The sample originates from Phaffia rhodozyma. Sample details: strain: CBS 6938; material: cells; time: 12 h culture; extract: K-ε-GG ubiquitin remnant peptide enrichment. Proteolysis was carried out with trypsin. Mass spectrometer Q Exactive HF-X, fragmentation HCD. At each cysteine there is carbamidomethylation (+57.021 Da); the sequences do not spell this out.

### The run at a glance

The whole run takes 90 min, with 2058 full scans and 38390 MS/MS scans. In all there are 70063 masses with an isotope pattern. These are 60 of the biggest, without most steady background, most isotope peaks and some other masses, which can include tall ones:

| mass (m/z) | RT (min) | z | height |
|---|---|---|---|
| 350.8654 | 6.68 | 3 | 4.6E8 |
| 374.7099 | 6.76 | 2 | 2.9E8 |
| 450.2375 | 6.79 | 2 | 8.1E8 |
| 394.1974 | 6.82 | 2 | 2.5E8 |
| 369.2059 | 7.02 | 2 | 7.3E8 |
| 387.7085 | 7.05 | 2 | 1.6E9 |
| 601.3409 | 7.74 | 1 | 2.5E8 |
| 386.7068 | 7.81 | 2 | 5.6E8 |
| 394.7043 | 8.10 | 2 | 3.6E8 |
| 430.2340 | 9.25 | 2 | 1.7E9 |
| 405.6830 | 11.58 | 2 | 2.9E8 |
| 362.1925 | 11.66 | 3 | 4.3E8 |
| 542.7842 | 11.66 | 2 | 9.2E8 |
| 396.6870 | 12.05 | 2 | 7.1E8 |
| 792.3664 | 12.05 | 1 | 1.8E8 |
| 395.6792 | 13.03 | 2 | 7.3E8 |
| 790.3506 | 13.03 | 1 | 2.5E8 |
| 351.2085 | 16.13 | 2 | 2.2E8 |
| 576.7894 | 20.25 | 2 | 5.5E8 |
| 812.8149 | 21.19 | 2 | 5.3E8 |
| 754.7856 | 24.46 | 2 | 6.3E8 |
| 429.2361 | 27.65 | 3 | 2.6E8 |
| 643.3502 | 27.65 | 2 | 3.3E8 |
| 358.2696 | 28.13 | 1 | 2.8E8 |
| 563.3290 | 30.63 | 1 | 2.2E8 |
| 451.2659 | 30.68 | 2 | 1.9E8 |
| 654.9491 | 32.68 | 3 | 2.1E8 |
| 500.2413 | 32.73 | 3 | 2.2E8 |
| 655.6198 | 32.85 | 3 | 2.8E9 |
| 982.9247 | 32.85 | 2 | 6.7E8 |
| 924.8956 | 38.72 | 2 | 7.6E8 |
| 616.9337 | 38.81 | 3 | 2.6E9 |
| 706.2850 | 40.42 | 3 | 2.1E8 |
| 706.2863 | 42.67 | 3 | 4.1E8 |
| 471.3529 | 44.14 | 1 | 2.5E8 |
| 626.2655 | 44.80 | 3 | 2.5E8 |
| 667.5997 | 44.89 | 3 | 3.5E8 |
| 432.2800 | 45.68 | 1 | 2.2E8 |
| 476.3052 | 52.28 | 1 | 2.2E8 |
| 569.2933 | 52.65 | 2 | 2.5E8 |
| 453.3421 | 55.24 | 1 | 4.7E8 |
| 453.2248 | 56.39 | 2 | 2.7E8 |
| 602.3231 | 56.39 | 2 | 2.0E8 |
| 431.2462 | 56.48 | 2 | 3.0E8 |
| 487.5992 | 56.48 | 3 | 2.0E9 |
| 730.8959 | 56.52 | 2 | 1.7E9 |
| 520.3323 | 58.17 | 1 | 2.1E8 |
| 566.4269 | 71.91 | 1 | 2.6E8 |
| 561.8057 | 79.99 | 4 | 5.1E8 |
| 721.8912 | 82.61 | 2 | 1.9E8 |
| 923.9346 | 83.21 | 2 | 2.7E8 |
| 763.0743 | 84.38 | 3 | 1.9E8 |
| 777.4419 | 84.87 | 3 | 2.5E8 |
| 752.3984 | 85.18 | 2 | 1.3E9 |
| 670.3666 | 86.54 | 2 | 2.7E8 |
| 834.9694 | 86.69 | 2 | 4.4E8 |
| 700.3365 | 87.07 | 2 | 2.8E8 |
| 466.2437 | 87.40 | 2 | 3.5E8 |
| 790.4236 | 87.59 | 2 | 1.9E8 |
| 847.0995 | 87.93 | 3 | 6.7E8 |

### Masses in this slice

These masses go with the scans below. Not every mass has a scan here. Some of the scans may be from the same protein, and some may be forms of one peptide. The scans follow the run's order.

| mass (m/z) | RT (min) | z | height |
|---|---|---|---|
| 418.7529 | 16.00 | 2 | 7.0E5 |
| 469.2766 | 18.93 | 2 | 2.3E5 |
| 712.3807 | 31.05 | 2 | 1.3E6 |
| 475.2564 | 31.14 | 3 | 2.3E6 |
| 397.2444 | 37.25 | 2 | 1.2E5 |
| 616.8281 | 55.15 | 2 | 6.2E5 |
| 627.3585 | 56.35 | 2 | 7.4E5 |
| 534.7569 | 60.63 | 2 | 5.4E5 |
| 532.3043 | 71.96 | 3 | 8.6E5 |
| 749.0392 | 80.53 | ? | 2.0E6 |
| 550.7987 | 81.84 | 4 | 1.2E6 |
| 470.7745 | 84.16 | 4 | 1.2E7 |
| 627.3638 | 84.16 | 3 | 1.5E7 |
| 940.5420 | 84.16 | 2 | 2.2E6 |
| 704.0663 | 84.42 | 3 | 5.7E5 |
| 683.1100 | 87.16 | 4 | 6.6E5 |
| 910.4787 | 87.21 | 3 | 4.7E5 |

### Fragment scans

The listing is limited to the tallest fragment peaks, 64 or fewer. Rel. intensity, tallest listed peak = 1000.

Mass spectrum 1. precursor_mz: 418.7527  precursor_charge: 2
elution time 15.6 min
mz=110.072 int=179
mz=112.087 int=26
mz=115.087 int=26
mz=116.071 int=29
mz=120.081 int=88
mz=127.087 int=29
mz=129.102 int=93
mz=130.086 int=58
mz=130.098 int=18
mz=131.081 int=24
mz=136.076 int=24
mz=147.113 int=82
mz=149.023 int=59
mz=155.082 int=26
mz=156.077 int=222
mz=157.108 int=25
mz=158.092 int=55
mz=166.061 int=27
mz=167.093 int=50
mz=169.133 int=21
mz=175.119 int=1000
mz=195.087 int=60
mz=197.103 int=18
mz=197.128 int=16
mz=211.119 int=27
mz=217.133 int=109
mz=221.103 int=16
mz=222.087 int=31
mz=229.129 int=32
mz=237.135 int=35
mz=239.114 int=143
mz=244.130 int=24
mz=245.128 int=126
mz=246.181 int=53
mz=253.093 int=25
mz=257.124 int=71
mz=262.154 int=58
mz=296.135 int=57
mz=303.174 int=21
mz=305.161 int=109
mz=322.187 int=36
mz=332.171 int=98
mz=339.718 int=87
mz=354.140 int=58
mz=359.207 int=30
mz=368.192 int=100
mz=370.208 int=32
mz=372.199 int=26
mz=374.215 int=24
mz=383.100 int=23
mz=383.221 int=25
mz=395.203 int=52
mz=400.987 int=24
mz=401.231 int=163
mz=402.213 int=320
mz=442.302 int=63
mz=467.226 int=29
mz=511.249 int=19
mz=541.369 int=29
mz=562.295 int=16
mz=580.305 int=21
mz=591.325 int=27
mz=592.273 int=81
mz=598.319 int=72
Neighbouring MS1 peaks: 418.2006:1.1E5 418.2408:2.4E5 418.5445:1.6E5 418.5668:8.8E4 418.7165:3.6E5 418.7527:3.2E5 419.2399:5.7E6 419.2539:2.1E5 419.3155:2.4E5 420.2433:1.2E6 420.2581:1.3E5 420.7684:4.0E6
Fragment ions: 147.113 -> y1, 246.181 -> y2, 442.302 -> y4, 541.369 -> y5, 339.718 -> y6++, 296.135 -> b3, 395.203 -> b4, 591.325 -> b6, 129.102 -> y1-H2O, 130.086 -> y1-NH3, 131.081 -> a2, 110.072 -> immonium H
Peptide matches:
* SAHVPVVK | moderate, 75%
* something else | very weak, 25%
Source protein: Aldo/keto reductase family proteins (A0A0F7SX22, Phaffia rhodozyma), if the peptide is right

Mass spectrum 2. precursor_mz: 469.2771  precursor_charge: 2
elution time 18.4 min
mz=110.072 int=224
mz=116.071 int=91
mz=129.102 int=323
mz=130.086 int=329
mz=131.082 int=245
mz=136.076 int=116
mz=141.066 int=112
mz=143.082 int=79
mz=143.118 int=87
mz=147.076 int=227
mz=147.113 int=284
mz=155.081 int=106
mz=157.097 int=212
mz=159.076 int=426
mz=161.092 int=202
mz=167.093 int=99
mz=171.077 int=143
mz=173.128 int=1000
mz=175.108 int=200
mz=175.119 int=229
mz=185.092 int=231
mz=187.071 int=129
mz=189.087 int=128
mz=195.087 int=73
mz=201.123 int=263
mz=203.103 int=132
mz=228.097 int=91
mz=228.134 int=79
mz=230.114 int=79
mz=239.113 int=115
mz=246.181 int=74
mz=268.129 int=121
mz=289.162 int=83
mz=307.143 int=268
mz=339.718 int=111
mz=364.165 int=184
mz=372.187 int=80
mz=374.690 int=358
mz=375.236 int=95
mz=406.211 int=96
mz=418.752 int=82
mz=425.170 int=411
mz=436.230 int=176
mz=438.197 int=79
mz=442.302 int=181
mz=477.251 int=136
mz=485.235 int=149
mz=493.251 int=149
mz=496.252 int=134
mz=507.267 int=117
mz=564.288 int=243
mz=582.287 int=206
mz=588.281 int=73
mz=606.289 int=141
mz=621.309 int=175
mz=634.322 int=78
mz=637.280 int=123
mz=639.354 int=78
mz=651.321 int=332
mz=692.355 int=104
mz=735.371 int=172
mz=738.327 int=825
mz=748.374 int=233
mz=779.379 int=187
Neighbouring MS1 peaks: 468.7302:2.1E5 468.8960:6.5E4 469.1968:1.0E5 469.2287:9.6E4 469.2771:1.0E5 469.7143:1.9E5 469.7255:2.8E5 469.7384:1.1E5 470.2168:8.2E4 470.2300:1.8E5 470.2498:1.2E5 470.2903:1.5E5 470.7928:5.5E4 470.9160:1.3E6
Fragment ions: 147.113 -> y1, 246.181 -> y2, 442.302 -> y4, 339.718 -> y6++, 375.236 -> y7++, 418.752 -> y8++, 189.087 -> b2, 496.252 -> b5, 129.102 -> y1-H2O, 130.086 -> y1-NH3, 171.077 -> b2-H2O, 161.092 -> a2, 110.072 -> immonium H
Peptide matches:
* TSAHVPVVK | very strong, 99%
Source protein: Aldo/keto reductase family proteins (A0A0F7SX22, Phaffia rhodozyma)

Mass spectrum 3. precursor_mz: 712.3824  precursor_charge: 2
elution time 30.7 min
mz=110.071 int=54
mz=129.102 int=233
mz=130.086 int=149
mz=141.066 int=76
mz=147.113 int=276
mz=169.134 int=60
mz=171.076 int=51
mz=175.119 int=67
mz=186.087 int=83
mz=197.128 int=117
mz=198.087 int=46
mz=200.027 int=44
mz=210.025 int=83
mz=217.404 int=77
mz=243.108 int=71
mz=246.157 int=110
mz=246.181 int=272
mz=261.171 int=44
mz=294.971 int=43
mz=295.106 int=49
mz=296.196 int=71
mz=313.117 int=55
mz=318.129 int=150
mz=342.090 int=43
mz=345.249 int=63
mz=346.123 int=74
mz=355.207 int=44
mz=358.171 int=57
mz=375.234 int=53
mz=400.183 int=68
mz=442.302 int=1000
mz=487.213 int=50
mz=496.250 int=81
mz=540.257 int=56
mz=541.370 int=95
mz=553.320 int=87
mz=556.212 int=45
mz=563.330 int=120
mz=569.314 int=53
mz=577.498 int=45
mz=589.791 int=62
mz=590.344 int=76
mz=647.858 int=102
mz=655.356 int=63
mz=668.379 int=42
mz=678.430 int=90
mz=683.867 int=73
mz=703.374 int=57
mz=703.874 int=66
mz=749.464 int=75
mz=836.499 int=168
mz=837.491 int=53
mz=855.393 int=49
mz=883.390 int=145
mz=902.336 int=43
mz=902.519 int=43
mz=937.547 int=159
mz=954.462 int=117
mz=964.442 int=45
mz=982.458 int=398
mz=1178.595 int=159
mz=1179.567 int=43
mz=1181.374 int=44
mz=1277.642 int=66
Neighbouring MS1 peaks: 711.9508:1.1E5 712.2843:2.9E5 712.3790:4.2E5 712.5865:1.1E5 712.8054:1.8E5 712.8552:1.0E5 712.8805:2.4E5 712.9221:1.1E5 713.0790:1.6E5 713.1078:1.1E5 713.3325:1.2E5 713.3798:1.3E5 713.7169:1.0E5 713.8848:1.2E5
Relative to scan 2, the neutral mass is about 486.21 Da heavier. Shared peaks include scan 2's y1, y2, y4 and y7++. Moved by the same mass: scan 2's b5 to 982.458 (b8 here).
Fragment ions: 147.113 -> y1, 246.181 -> y2, 345.249 -> y3, 442.302 -> y4, 541.370 -> y5, 678.430 -> y6, 749.464 -> y7, 375.234 -> y7++, 836.499 -> y8, 937.547 -> y9, 590.344 -> y10++, 647.858 -> y11++, 487.213 -> b3, 883.390 -> b7, 982.458 -> b8, 540.257 -> b9++, 589.791 -> b10++, 1277.642 -> b11, 129.102 -> y1-H2O, 130.086 -> y1-NH3, 964.442 -> b8-H2O, 855.393 -> a7, 954.462 -> a8, 703.374 -> p-H2O++, 703.874 -> p-NH3++, 169.134 -> VP-CO internal, 197.128 -> VP internal, 296.196 -> VPV internal, 358.171 -> DK[+114.0429] internal, 110.071 -> immonium H
Peptide matches:
* [+42.0106]-SDK[+114.0429]TSAHVPVVK | very strong, 99%
Source protein: Aldo/keto reductase family proteins (A0A0F7SX22, Phaffia rhodozyma)

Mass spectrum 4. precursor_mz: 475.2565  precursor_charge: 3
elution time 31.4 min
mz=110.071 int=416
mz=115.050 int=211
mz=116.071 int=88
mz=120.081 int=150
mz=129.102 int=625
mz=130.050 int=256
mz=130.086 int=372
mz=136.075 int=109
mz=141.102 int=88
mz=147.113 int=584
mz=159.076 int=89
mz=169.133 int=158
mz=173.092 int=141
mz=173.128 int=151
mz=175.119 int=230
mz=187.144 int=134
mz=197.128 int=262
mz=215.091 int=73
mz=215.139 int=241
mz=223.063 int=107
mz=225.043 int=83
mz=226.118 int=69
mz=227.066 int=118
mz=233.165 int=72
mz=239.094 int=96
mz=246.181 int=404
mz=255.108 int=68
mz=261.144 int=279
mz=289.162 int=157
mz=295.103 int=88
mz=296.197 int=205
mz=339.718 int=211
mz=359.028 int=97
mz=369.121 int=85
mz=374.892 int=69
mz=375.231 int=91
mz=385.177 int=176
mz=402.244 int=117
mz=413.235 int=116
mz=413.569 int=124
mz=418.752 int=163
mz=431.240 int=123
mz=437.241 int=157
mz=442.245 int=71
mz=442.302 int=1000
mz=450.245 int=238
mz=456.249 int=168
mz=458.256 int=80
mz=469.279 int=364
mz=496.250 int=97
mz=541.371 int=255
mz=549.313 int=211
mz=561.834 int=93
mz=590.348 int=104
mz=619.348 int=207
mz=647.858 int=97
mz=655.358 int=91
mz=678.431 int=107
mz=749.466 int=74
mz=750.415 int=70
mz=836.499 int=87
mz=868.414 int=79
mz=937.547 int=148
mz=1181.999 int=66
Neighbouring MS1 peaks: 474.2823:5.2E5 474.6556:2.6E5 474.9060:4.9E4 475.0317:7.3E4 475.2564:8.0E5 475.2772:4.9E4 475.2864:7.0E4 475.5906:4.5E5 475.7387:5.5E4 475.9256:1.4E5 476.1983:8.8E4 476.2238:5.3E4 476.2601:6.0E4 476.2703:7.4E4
The same neutral mass as scan 3, at another charge. The peaks in common include scan 3's y4, y5, y6, y7, y8, y9, y10++ and y11++.
Fragment ions: 147.113 -> y1, 246.181 -> y2, 173.128 -> y3++, 442.302 -> y4, 541.371 -> y5, 678.431 -> y6, 339.718 -> y6++, 749.466 -> y7, 836.499 -> y8, 418.752 -> y8++, 937.547 -> y9, 469.279 -> y9++, 590.348 -> y10++, 647.858 -> y11++, 130.050 -> b1, 129.102 -> y1-H2O, 130.086 -> y1-NH3, 227.066 -> b2-H2O, 159.076 -> SA internal, 169.133 -> VP-CO internal, 197.128 -> VP internal, 296.197 -> VPV internal, 110.071 -> immonium H
Peptide matches:
* [+42.0106]-SDK[+114.0429]TSAHVPVVK | very strong, 99%
Source protein: Aldo/keto reductase family proteins (A0A0F7SX22, Phaffia rhodozyma)

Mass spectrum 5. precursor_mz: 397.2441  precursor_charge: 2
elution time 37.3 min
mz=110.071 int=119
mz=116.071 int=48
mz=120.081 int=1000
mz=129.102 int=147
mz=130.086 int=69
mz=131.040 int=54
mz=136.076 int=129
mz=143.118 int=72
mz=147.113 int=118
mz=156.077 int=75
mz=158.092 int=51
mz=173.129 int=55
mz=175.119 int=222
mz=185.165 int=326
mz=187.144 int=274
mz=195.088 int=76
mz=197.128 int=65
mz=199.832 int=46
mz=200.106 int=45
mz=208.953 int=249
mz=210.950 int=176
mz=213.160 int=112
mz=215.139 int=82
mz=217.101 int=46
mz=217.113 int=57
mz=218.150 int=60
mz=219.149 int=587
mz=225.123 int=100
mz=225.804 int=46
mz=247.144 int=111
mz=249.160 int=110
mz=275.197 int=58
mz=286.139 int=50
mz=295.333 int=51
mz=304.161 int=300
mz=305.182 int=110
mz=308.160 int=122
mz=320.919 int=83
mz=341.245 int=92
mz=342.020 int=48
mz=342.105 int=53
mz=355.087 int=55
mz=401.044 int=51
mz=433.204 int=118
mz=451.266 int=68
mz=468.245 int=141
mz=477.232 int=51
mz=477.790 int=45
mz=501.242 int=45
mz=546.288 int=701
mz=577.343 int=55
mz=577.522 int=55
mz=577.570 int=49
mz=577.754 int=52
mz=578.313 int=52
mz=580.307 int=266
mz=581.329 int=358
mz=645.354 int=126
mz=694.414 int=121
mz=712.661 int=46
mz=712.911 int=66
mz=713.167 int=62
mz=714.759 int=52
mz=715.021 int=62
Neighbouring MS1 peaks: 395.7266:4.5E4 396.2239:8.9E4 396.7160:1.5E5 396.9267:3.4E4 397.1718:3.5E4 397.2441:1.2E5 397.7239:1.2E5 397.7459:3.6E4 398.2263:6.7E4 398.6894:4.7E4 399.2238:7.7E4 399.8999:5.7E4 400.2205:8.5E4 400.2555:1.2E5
Fragment ions: 147.113 -> y1, 218.150 -> y2, 305.182 -> y3, 468.245 -> y4, 581.329 -> y5, 694.414 -> y6, 213.160 -> b2, 129.102 -> y1-H2O, 130.086 -> y1-NH3, 185.165 -> a2, 136.076 -> immonium Y
Peptide matches:
* VLLYSAK | very strong, 99%
Source protein: Aldo/keto reductase family proteins (A0A0F7SX22, Phaffia rhodozyma)

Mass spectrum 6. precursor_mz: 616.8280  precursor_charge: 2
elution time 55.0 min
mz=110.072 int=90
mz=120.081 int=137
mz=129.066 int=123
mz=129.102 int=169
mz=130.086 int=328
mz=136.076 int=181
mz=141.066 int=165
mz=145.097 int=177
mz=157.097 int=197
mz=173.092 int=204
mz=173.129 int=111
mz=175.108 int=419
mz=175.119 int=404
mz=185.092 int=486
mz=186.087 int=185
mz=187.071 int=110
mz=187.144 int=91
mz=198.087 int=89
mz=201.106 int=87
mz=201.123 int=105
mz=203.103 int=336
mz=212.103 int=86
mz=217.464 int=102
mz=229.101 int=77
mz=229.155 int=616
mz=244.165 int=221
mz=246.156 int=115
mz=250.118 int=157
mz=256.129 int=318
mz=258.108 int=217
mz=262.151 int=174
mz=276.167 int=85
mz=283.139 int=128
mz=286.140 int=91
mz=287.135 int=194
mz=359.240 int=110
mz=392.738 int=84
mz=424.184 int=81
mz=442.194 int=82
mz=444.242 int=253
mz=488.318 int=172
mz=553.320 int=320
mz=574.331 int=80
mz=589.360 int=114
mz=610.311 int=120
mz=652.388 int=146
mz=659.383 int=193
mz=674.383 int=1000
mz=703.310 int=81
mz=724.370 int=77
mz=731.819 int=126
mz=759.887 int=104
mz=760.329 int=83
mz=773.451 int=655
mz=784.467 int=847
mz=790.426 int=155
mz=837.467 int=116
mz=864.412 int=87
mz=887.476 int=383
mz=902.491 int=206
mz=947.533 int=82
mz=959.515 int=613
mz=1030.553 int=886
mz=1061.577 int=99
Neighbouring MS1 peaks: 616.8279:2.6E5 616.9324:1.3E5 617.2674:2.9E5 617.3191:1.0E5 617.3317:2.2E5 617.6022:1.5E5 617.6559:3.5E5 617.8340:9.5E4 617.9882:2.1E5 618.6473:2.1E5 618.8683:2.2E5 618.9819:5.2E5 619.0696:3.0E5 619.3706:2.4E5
Fragment ions: 175.119 -> y1, 276.167 -> y2, 488.318 -> y4, 674.383 -> y6, 773.451 -> y7, 902.491 -> y8, 959.515 -> y9, 1030.553 -> y10, 203.103 -> b2, 185.092 -> b2-H2O, 256.129 -> b3-H2O, 442.194 -> b5-H2O, 175.108 -> a2, 129.066 -> AG internal, 129.102 -> VG-CO internal, 145.097 -> TA-CO internal, 157.097 -> VG internal, 173.092 -> TA internal, 187.071 -> GE internal, 258.108 -> AGE internal, 286.140 -> GEV internal
Peptide matches:
* TTAGEVGEVLTR | very strong, 99%
Source protein: Zinc finger, C2HC5-type (A0A0F7SH69, Phaffia rhodozyma)

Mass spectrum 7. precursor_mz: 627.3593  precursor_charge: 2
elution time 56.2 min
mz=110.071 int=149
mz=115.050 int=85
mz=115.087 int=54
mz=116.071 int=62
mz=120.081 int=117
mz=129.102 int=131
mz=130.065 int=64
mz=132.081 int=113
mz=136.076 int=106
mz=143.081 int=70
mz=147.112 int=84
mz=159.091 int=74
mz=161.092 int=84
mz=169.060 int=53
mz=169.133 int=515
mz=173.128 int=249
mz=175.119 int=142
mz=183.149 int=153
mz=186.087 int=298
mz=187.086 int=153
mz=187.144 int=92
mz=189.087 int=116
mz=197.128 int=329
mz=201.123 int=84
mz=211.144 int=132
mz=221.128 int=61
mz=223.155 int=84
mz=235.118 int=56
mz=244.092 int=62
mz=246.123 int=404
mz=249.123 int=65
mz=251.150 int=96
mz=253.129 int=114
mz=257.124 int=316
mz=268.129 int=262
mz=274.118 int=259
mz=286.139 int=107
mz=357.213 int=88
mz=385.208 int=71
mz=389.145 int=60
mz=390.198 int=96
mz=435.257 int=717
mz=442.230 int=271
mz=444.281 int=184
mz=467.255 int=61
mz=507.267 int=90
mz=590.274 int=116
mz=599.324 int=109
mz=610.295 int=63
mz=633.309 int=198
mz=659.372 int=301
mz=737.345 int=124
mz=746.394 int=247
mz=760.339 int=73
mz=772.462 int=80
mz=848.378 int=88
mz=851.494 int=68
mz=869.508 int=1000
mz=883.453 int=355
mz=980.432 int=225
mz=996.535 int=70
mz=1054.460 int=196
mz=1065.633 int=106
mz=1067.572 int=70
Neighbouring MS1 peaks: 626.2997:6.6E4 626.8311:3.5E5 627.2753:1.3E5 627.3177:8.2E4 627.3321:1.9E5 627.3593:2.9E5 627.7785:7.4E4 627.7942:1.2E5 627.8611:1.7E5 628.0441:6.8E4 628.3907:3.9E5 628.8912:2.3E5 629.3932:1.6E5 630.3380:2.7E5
Fragment ions: 147.112 -> y1, 444.281 -> y4, 659.372 -> y7, 772.462 -> y8, 869.508 -> y9, 435.257 -> y9++, 1065.633 -> y11, 189.087 -> b2, 286.139 -> b3, 385.208 -> b4, 129.102 -> y1-H2O, 851.494 -> y9-H2O, 268.129 -> b3-H2O, 161.092 -> a2, 357.213 -> a4
Peptide matches:
* STPVPLGGTPSIK | very strong, 99%
Source protein: Zinc finger, C2HC5-type (A0A0F7SH69, Phaffia rhodozyma)

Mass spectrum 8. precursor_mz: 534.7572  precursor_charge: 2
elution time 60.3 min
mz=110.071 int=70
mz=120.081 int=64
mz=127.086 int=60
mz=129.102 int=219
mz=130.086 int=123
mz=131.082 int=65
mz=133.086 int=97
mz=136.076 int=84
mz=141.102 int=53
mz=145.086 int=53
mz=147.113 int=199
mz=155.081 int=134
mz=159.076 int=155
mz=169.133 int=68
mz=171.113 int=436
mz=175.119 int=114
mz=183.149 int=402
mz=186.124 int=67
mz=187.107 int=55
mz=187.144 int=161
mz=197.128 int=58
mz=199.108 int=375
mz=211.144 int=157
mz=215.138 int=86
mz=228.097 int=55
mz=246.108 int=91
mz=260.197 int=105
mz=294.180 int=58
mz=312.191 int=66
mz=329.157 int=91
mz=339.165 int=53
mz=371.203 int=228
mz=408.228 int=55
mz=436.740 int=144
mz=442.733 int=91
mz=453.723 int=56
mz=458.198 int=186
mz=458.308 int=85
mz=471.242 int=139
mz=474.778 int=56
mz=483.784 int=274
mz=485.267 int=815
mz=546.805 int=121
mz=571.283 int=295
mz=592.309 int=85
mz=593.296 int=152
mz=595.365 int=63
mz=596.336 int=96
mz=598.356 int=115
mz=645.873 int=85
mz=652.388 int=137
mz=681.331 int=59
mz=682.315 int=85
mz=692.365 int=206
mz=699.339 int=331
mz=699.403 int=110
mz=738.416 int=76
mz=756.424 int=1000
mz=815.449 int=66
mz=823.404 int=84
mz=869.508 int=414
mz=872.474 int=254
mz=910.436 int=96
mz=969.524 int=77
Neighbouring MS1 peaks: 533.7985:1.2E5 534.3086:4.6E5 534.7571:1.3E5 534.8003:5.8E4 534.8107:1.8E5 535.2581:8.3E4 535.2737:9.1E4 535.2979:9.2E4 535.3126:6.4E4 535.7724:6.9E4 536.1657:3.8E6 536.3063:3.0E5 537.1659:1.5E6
Fragment ions: 147.113 -> y1, 260.197 -> y2, 593.296 -> y5, 692.365 -> y6, 823.404 -> y7, 910.436 -> y8, 159.076 -> b2, 246.108 -> b3, 129.102 -> y1-H2O, 130.086 -> y1-NH3, 228.097 -> b3-H2O, 131.082 -> a2
Peptide matches:
* TGSMVSDMLK | very strong, 99%
Source protein: Zinc finger, C2HC5-type (A0A0F7SH69, Phaffia rhodozyma)

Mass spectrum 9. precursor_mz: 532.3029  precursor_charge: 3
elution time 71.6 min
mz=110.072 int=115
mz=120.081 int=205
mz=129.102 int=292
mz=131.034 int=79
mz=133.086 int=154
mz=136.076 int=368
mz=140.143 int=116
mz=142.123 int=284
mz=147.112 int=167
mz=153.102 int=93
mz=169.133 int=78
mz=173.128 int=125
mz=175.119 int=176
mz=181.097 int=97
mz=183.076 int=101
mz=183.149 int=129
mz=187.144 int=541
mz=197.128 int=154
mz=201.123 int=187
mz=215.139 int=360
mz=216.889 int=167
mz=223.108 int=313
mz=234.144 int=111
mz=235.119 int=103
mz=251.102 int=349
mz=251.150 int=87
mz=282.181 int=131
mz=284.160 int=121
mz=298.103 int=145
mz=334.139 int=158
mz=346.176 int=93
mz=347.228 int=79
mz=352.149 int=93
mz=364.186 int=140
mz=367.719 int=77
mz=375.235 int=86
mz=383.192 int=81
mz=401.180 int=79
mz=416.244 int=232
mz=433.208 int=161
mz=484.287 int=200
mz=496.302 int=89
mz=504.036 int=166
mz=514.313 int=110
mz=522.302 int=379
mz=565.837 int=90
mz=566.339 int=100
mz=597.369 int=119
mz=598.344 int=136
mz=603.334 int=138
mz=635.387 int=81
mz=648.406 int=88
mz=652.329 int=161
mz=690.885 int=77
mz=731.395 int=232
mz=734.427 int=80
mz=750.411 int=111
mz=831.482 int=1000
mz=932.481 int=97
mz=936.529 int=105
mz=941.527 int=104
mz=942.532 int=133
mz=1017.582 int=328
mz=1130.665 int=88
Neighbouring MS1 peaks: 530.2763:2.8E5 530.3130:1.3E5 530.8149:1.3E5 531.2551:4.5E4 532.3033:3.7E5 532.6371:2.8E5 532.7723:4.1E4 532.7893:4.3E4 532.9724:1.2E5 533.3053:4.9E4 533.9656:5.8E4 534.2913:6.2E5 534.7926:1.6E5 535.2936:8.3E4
Fragment ions: 147.112 -> y1, 234.144 -> y2, 347.228 -> y3, 484.287 -> y4, 597.369 -> y5, 734.427 -> y6, 367.719 -> y6++, 831.482 -> y7, 416.244 -> y7++, 1017.582 -> y9, 1130.665 -> y10, 565.837 -> y10++, 690.885 -> y12++, 215.139 -> b2, 129.102 -> y1-H2O, 197.128 -> b2-H2O, 284.160 -> b3-H2O, 187.144 -> a2, 334.139 -> TSY-H2O internal, 346.176 -> SYL-H2O internal, 352.149 -> TSY internal, 364.186 -> SYL internal, 598.344 -> PHIHL internal, 110.072 -> immonium H, 136.076 -> immonium Y, 566.339 -> y10++ isotope
Peptide matches:
* ITSYLSVPHIHLSK | very strong, 99%
Source protein: Aldo/keto reductase family proteins (A0A0F7SX22, Phaffia rhodozyma)

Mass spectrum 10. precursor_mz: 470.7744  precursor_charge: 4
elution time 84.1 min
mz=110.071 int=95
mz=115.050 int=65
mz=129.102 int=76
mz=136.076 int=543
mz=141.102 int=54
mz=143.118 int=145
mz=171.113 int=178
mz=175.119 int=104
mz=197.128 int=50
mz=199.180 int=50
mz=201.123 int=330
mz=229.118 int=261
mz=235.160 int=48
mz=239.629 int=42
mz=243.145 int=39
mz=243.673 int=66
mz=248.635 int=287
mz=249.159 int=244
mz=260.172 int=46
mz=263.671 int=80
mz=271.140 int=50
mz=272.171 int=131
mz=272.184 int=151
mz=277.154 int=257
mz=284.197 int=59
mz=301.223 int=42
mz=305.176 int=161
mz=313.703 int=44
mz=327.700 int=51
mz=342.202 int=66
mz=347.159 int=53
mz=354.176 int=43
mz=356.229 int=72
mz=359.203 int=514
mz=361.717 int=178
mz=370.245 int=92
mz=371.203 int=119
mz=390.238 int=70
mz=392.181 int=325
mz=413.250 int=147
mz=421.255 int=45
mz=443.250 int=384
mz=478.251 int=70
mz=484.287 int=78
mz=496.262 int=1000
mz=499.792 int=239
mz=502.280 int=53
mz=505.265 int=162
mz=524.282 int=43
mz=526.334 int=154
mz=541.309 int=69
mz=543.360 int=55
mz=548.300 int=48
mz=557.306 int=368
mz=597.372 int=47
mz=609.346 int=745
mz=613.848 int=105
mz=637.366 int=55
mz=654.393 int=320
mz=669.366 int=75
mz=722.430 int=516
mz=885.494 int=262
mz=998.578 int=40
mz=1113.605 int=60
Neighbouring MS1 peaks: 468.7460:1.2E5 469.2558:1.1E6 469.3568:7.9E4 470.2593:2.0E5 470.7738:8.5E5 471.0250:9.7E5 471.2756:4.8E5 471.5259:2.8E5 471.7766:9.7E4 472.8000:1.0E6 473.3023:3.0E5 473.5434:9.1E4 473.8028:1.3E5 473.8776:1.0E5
Fragment ions: 175.119 -> y1, 272.171 -> y2, 359.203 -> y3, 496.262 -> y4, 248.635 -> y4++, 609.346 -> y5, 305.176 -> y5++, 722.430 -> y6, 361.717 -> y6++, 885.494 -> y7, 443.250 -> y7++, 998.578 -> y8, 499.792 -> y8++, 1113.605 -> y9, 557.306 -> y9++, 613.848 -> y10++, 171.113 -> b2, 284.197 -> b3, 526.334 -> b4, 263.671 -> b4++, 654.393 -> b5, 327.700 -> b5++, 478.251 -> y4-H2O, 239.629 -> y4-H2O++, 548.300 -> y9-H2O++, 669.366 -> y11-NH3++, 637.366 -> b5-NH3, 143.118 -> a2, 201.123 -> ID-CO internal, 229.118 -> ID internal, 249.159 -> LY-CO internal, 277.154 -> LY internal, 342.202 -> IDL internal, 356.229 -> LK[+114.0429] internal, 371.203 -> K[+114.0429]Q internal, 390.238 -> LYL internal, 392.181 -> DLY internal, 413.250 -> GLK[+114.0429] internal, 484.287 -> LK[+114.0429]Q internal, 505.265 -> IDLY internal, 541.309 -> GLK[+114.0429]Q internal, 597.372 -> LK[+114.0429]QI internal, 110.071 -> immonium H, 136.076 -> immonium Y
Peptide matches:
* LGLK[+114.0429]QIDLYLIHSPR | very strong, 99%
Source protein: Aldo/keto reductase family proteins (A0A0F7SX22, Phaffia rhodozyma)

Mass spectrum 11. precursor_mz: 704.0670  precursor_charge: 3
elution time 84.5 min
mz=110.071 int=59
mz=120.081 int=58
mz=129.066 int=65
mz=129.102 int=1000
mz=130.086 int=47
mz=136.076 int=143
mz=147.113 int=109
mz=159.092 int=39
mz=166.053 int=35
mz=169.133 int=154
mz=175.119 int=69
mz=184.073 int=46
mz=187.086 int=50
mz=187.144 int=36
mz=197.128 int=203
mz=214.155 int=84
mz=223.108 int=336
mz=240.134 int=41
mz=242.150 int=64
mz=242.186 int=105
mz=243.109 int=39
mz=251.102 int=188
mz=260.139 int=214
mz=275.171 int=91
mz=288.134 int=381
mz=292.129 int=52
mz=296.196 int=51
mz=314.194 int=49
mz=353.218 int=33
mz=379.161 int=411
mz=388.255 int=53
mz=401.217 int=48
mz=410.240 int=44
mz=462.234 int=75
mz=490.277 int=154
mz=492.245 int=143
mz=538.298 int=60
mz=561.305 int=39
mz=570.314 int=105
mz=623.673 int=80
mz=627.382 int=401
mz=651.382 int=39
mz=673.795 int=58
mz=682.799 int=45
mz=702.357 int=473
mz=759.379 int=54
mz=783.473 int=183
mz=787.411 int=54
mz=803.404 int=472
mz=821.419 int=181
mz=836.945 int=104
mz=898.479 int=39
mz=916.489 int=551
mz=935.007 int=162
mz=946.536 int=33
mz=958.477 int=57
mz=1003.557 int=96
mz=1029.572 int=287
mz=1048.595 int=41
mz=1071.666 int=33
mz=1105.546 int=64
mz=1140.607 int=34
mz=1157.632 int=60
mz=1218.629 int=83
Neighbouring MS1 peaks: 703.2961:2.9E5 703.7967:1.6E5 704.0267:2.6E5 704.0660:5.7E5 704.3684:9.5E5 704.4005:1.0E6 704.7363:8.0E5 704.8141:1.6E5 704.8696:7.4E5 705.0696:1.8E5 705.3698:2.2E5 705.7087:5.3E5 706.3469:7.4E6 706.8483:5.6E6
Fragment ions: 147.113 -> y1, 462.234 -> y3, 561.305 -> y4, 821.419 -> y6, 958.477 -> y7, 1105.546 -> y8, 1218.629 -> y9, 787.411 -> y12++, 836.945 -> y13++, 935.007 -> y15++, 623.673 -> y15+++, 242.186 -> b2, 129.102 -> y1-H2O, 130.086 -> y1-NH3, 223.108 -> y3-NH3++, 803.404 -> y6-H2O, 296.196 -> PVV internal, 410.240 -> PVVN internal, 538.298 -> PVVNQ internal, 651.382 -> PVVNQI internal, 110.071 -> immonium H, 120.081 -> immonium F, 136.076 -> immonium Y, 159.092 -> immonium W
Peptide matches:
* IKPVVNQILFHPYVWEK | very strong, 99%
Source protein: Aldo/keto reductase family proteins (A0A0F7SX22, Phaffia rhodozyma)

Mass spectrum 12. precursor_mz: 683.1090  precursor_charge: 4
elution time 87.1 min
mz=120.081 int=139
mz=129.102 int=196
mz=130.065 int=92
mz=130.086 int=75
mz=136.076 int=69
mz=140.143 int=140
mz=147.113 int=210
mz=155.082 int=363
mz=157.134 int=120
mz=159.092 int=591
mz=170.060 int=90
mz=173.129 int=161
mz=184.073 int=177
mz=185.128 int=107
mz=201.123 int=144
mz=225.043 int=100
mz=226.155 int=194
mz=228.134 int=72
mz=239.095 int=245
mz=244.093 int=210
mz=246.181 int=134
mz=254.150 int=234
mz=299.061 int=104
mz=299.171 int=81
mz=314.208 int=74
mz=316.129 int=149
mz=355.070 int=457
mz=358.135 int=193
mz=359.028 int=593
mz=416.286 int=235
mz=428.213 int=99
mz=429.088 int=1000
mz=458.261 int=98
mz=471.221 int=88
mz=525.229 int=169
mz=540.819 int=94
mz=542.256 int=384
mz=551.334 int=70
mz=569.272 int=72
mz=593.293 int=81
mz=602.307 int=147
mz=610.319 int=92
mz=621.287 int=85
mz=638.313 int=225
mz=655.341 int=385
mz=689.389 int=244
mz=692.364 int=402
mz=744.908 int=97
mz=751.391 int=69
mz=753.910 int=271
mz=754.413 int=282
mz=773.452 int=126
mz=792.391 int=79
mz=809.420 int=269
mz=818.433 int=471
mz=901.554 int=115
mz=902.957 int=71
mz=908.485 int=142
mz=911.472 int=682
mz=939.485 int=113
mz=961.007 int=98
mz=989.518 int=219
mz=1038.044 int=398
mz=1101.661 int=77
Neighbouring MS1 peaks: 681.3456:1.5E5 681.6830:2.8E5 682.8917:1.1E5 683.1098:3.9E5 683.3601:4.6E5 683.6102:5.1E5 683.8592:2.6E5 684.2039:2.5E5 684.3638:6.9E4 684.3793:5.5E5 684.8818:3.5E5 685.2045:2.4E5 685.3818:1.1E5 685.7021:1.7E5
Fragment ions: 147.113 -> y1, 246.181 -> y2, 416.286 -> y4, 773.452 -> y6, 901.554 -> y7, 1101.661 -> y9, 551.334 -> y9++, 689.389 -> y11++, 753.910 -> y12++, 818.433 -> y13++, 911.472 -> y14++, 961.007 -> y15++, 989.518 -> y16++, 1038.044 -> y17++, 692.364 -> y17+++, 185.128 -> b2, 299.171 -> b3, 428.213 -> b4, 542.256 -> b5, 655.341 -> b6, 809.420 -> b8, 908.485 -> b9, 129.102 -> y1-H2O, 130.086 -> y1-NH3, 744.908 -> y12-H2O++, 902.957 -> y14-NH3++, 525.229 -> b5-NH3, 638.313 -> b6-NH3, 792.391 -> b8-NH3, 157.134 -> a2, 155.082 -> PG internal, 173.129 -> SL-CO internal, 201.123 -> SL internal, 228.134 -> NI internal, 244.093 -> NE internal, 254.150 -> PGV internal, 316.129 -> WE internal, 358.135 -> NEN internal, 458.261 -> ESLK internal, 471.221 -> NENI internal, 569.272 -> PGVWE internal, 120.081 -> immonium F, 159.092 -> immonium W, 754.413 -> y12++ isotope
Peptide matches:
* LANENIPGVWEEFESLKK[+114.0429]DGLVK | strong, 95%
Source protein: Aldo/keto reductase family proteins (A0A0F7SX22, Phaffia rhodozyma)

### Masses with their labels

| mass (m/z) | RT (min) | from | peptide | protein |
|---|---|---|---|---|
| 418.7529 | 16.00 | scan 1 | SAHVPVVK (uncertain) | Aldo/keto reductase family proteins (A0A0F7SX22), if the peptide is right |
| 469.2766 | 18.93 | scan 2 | TSAHVPVVK | Aldo/keto reductase family proteins (A0A0F7SX22) |
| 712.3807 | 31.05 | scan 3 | [+42.0106]-SDK[+114.0429]TSAHVPVVK | Aldo/keto reductase family proteins (A0A0F7SX22) |
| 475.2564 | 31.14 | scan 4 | [+42.0106]-SDK[+114.0429]TSAHVPVVK | Aldo/keto reductase family proteins (A0A0F7SX22) |
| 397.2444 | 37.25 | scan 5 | VLLYSAK | Aldo/keto reductase family proteins (A0A0F7SX22) |
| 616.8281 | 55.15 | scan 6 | TTAGEVGEVLTR | Zinc finger, C2HC5-type (A0A0F7SH69) |
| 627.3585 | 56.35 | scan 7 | STPVPLGGTPSIK | Zinc finger, C2HC5-type (A0A0F7SH69) |
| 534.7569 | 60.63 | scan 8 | TGSMVSDMLK | Zinc finger, C2HC5-type (A0A0F7SH69) |
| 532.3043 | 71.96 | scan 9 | ITSYLSVPHIHLSK | Aldo/keto reductase family proteins (A0A0F7SX22) |
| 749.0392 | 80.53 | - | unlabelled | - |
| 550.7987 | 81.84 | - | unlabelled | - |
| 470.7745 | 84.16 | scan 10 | LGLK[+114.0429]QIDLYLIHSPR | Aldo/keto reductase family proteins (A0A0F7SX22) |
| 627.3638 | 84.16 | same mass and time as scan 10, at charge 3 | LGLK[+114.0429]QIDLYLIHSPR | Aldo/keto reductase family proteins (A0A0F7SX22) |
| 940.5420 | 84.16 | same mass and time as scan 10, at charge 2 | LGLK[+114.0429]QIDLYLIHSPR | Aldo/keto reductase family proteins (A0A0F7SX22) |
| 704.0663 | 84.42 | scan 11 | IKPVVNQILFHPYVWEK | Aldo/keto reductase family proteins (A0A0F7SX22) |
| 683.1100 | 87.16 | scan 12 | LANENIPGVWEEFESLKK[+114.0429]DGLVK | Aldo/keto reductase family proteins (A0A0F7SX22) |
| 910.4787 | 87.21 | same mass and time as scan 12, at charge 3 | LANENIPGVWEEFESLKK[+114.0429]DGLVK | Aldo/keto reductase family proteins (A0A0F7SX22) |

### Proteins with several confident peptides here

- Scans 2, 3, 4, 5, 9, 10, 11 and 12: 7 peptides of Aldo/keto reductase family proteins (A0A0F7SX22, Phaffia rhodozyma). These scans cover residues 2-13, 101-138, 152-175 and 247-260 of its 309 residues. Scan 1 may belong here too.
- Scans 6, 7 and 8: 3 peptides of Zinc finger, C2HC5-type (A0A0F7SH69, Phaffia rhodozyma). These scans cover residues 145-157, 169-178 and 569-580 of its 603 residues.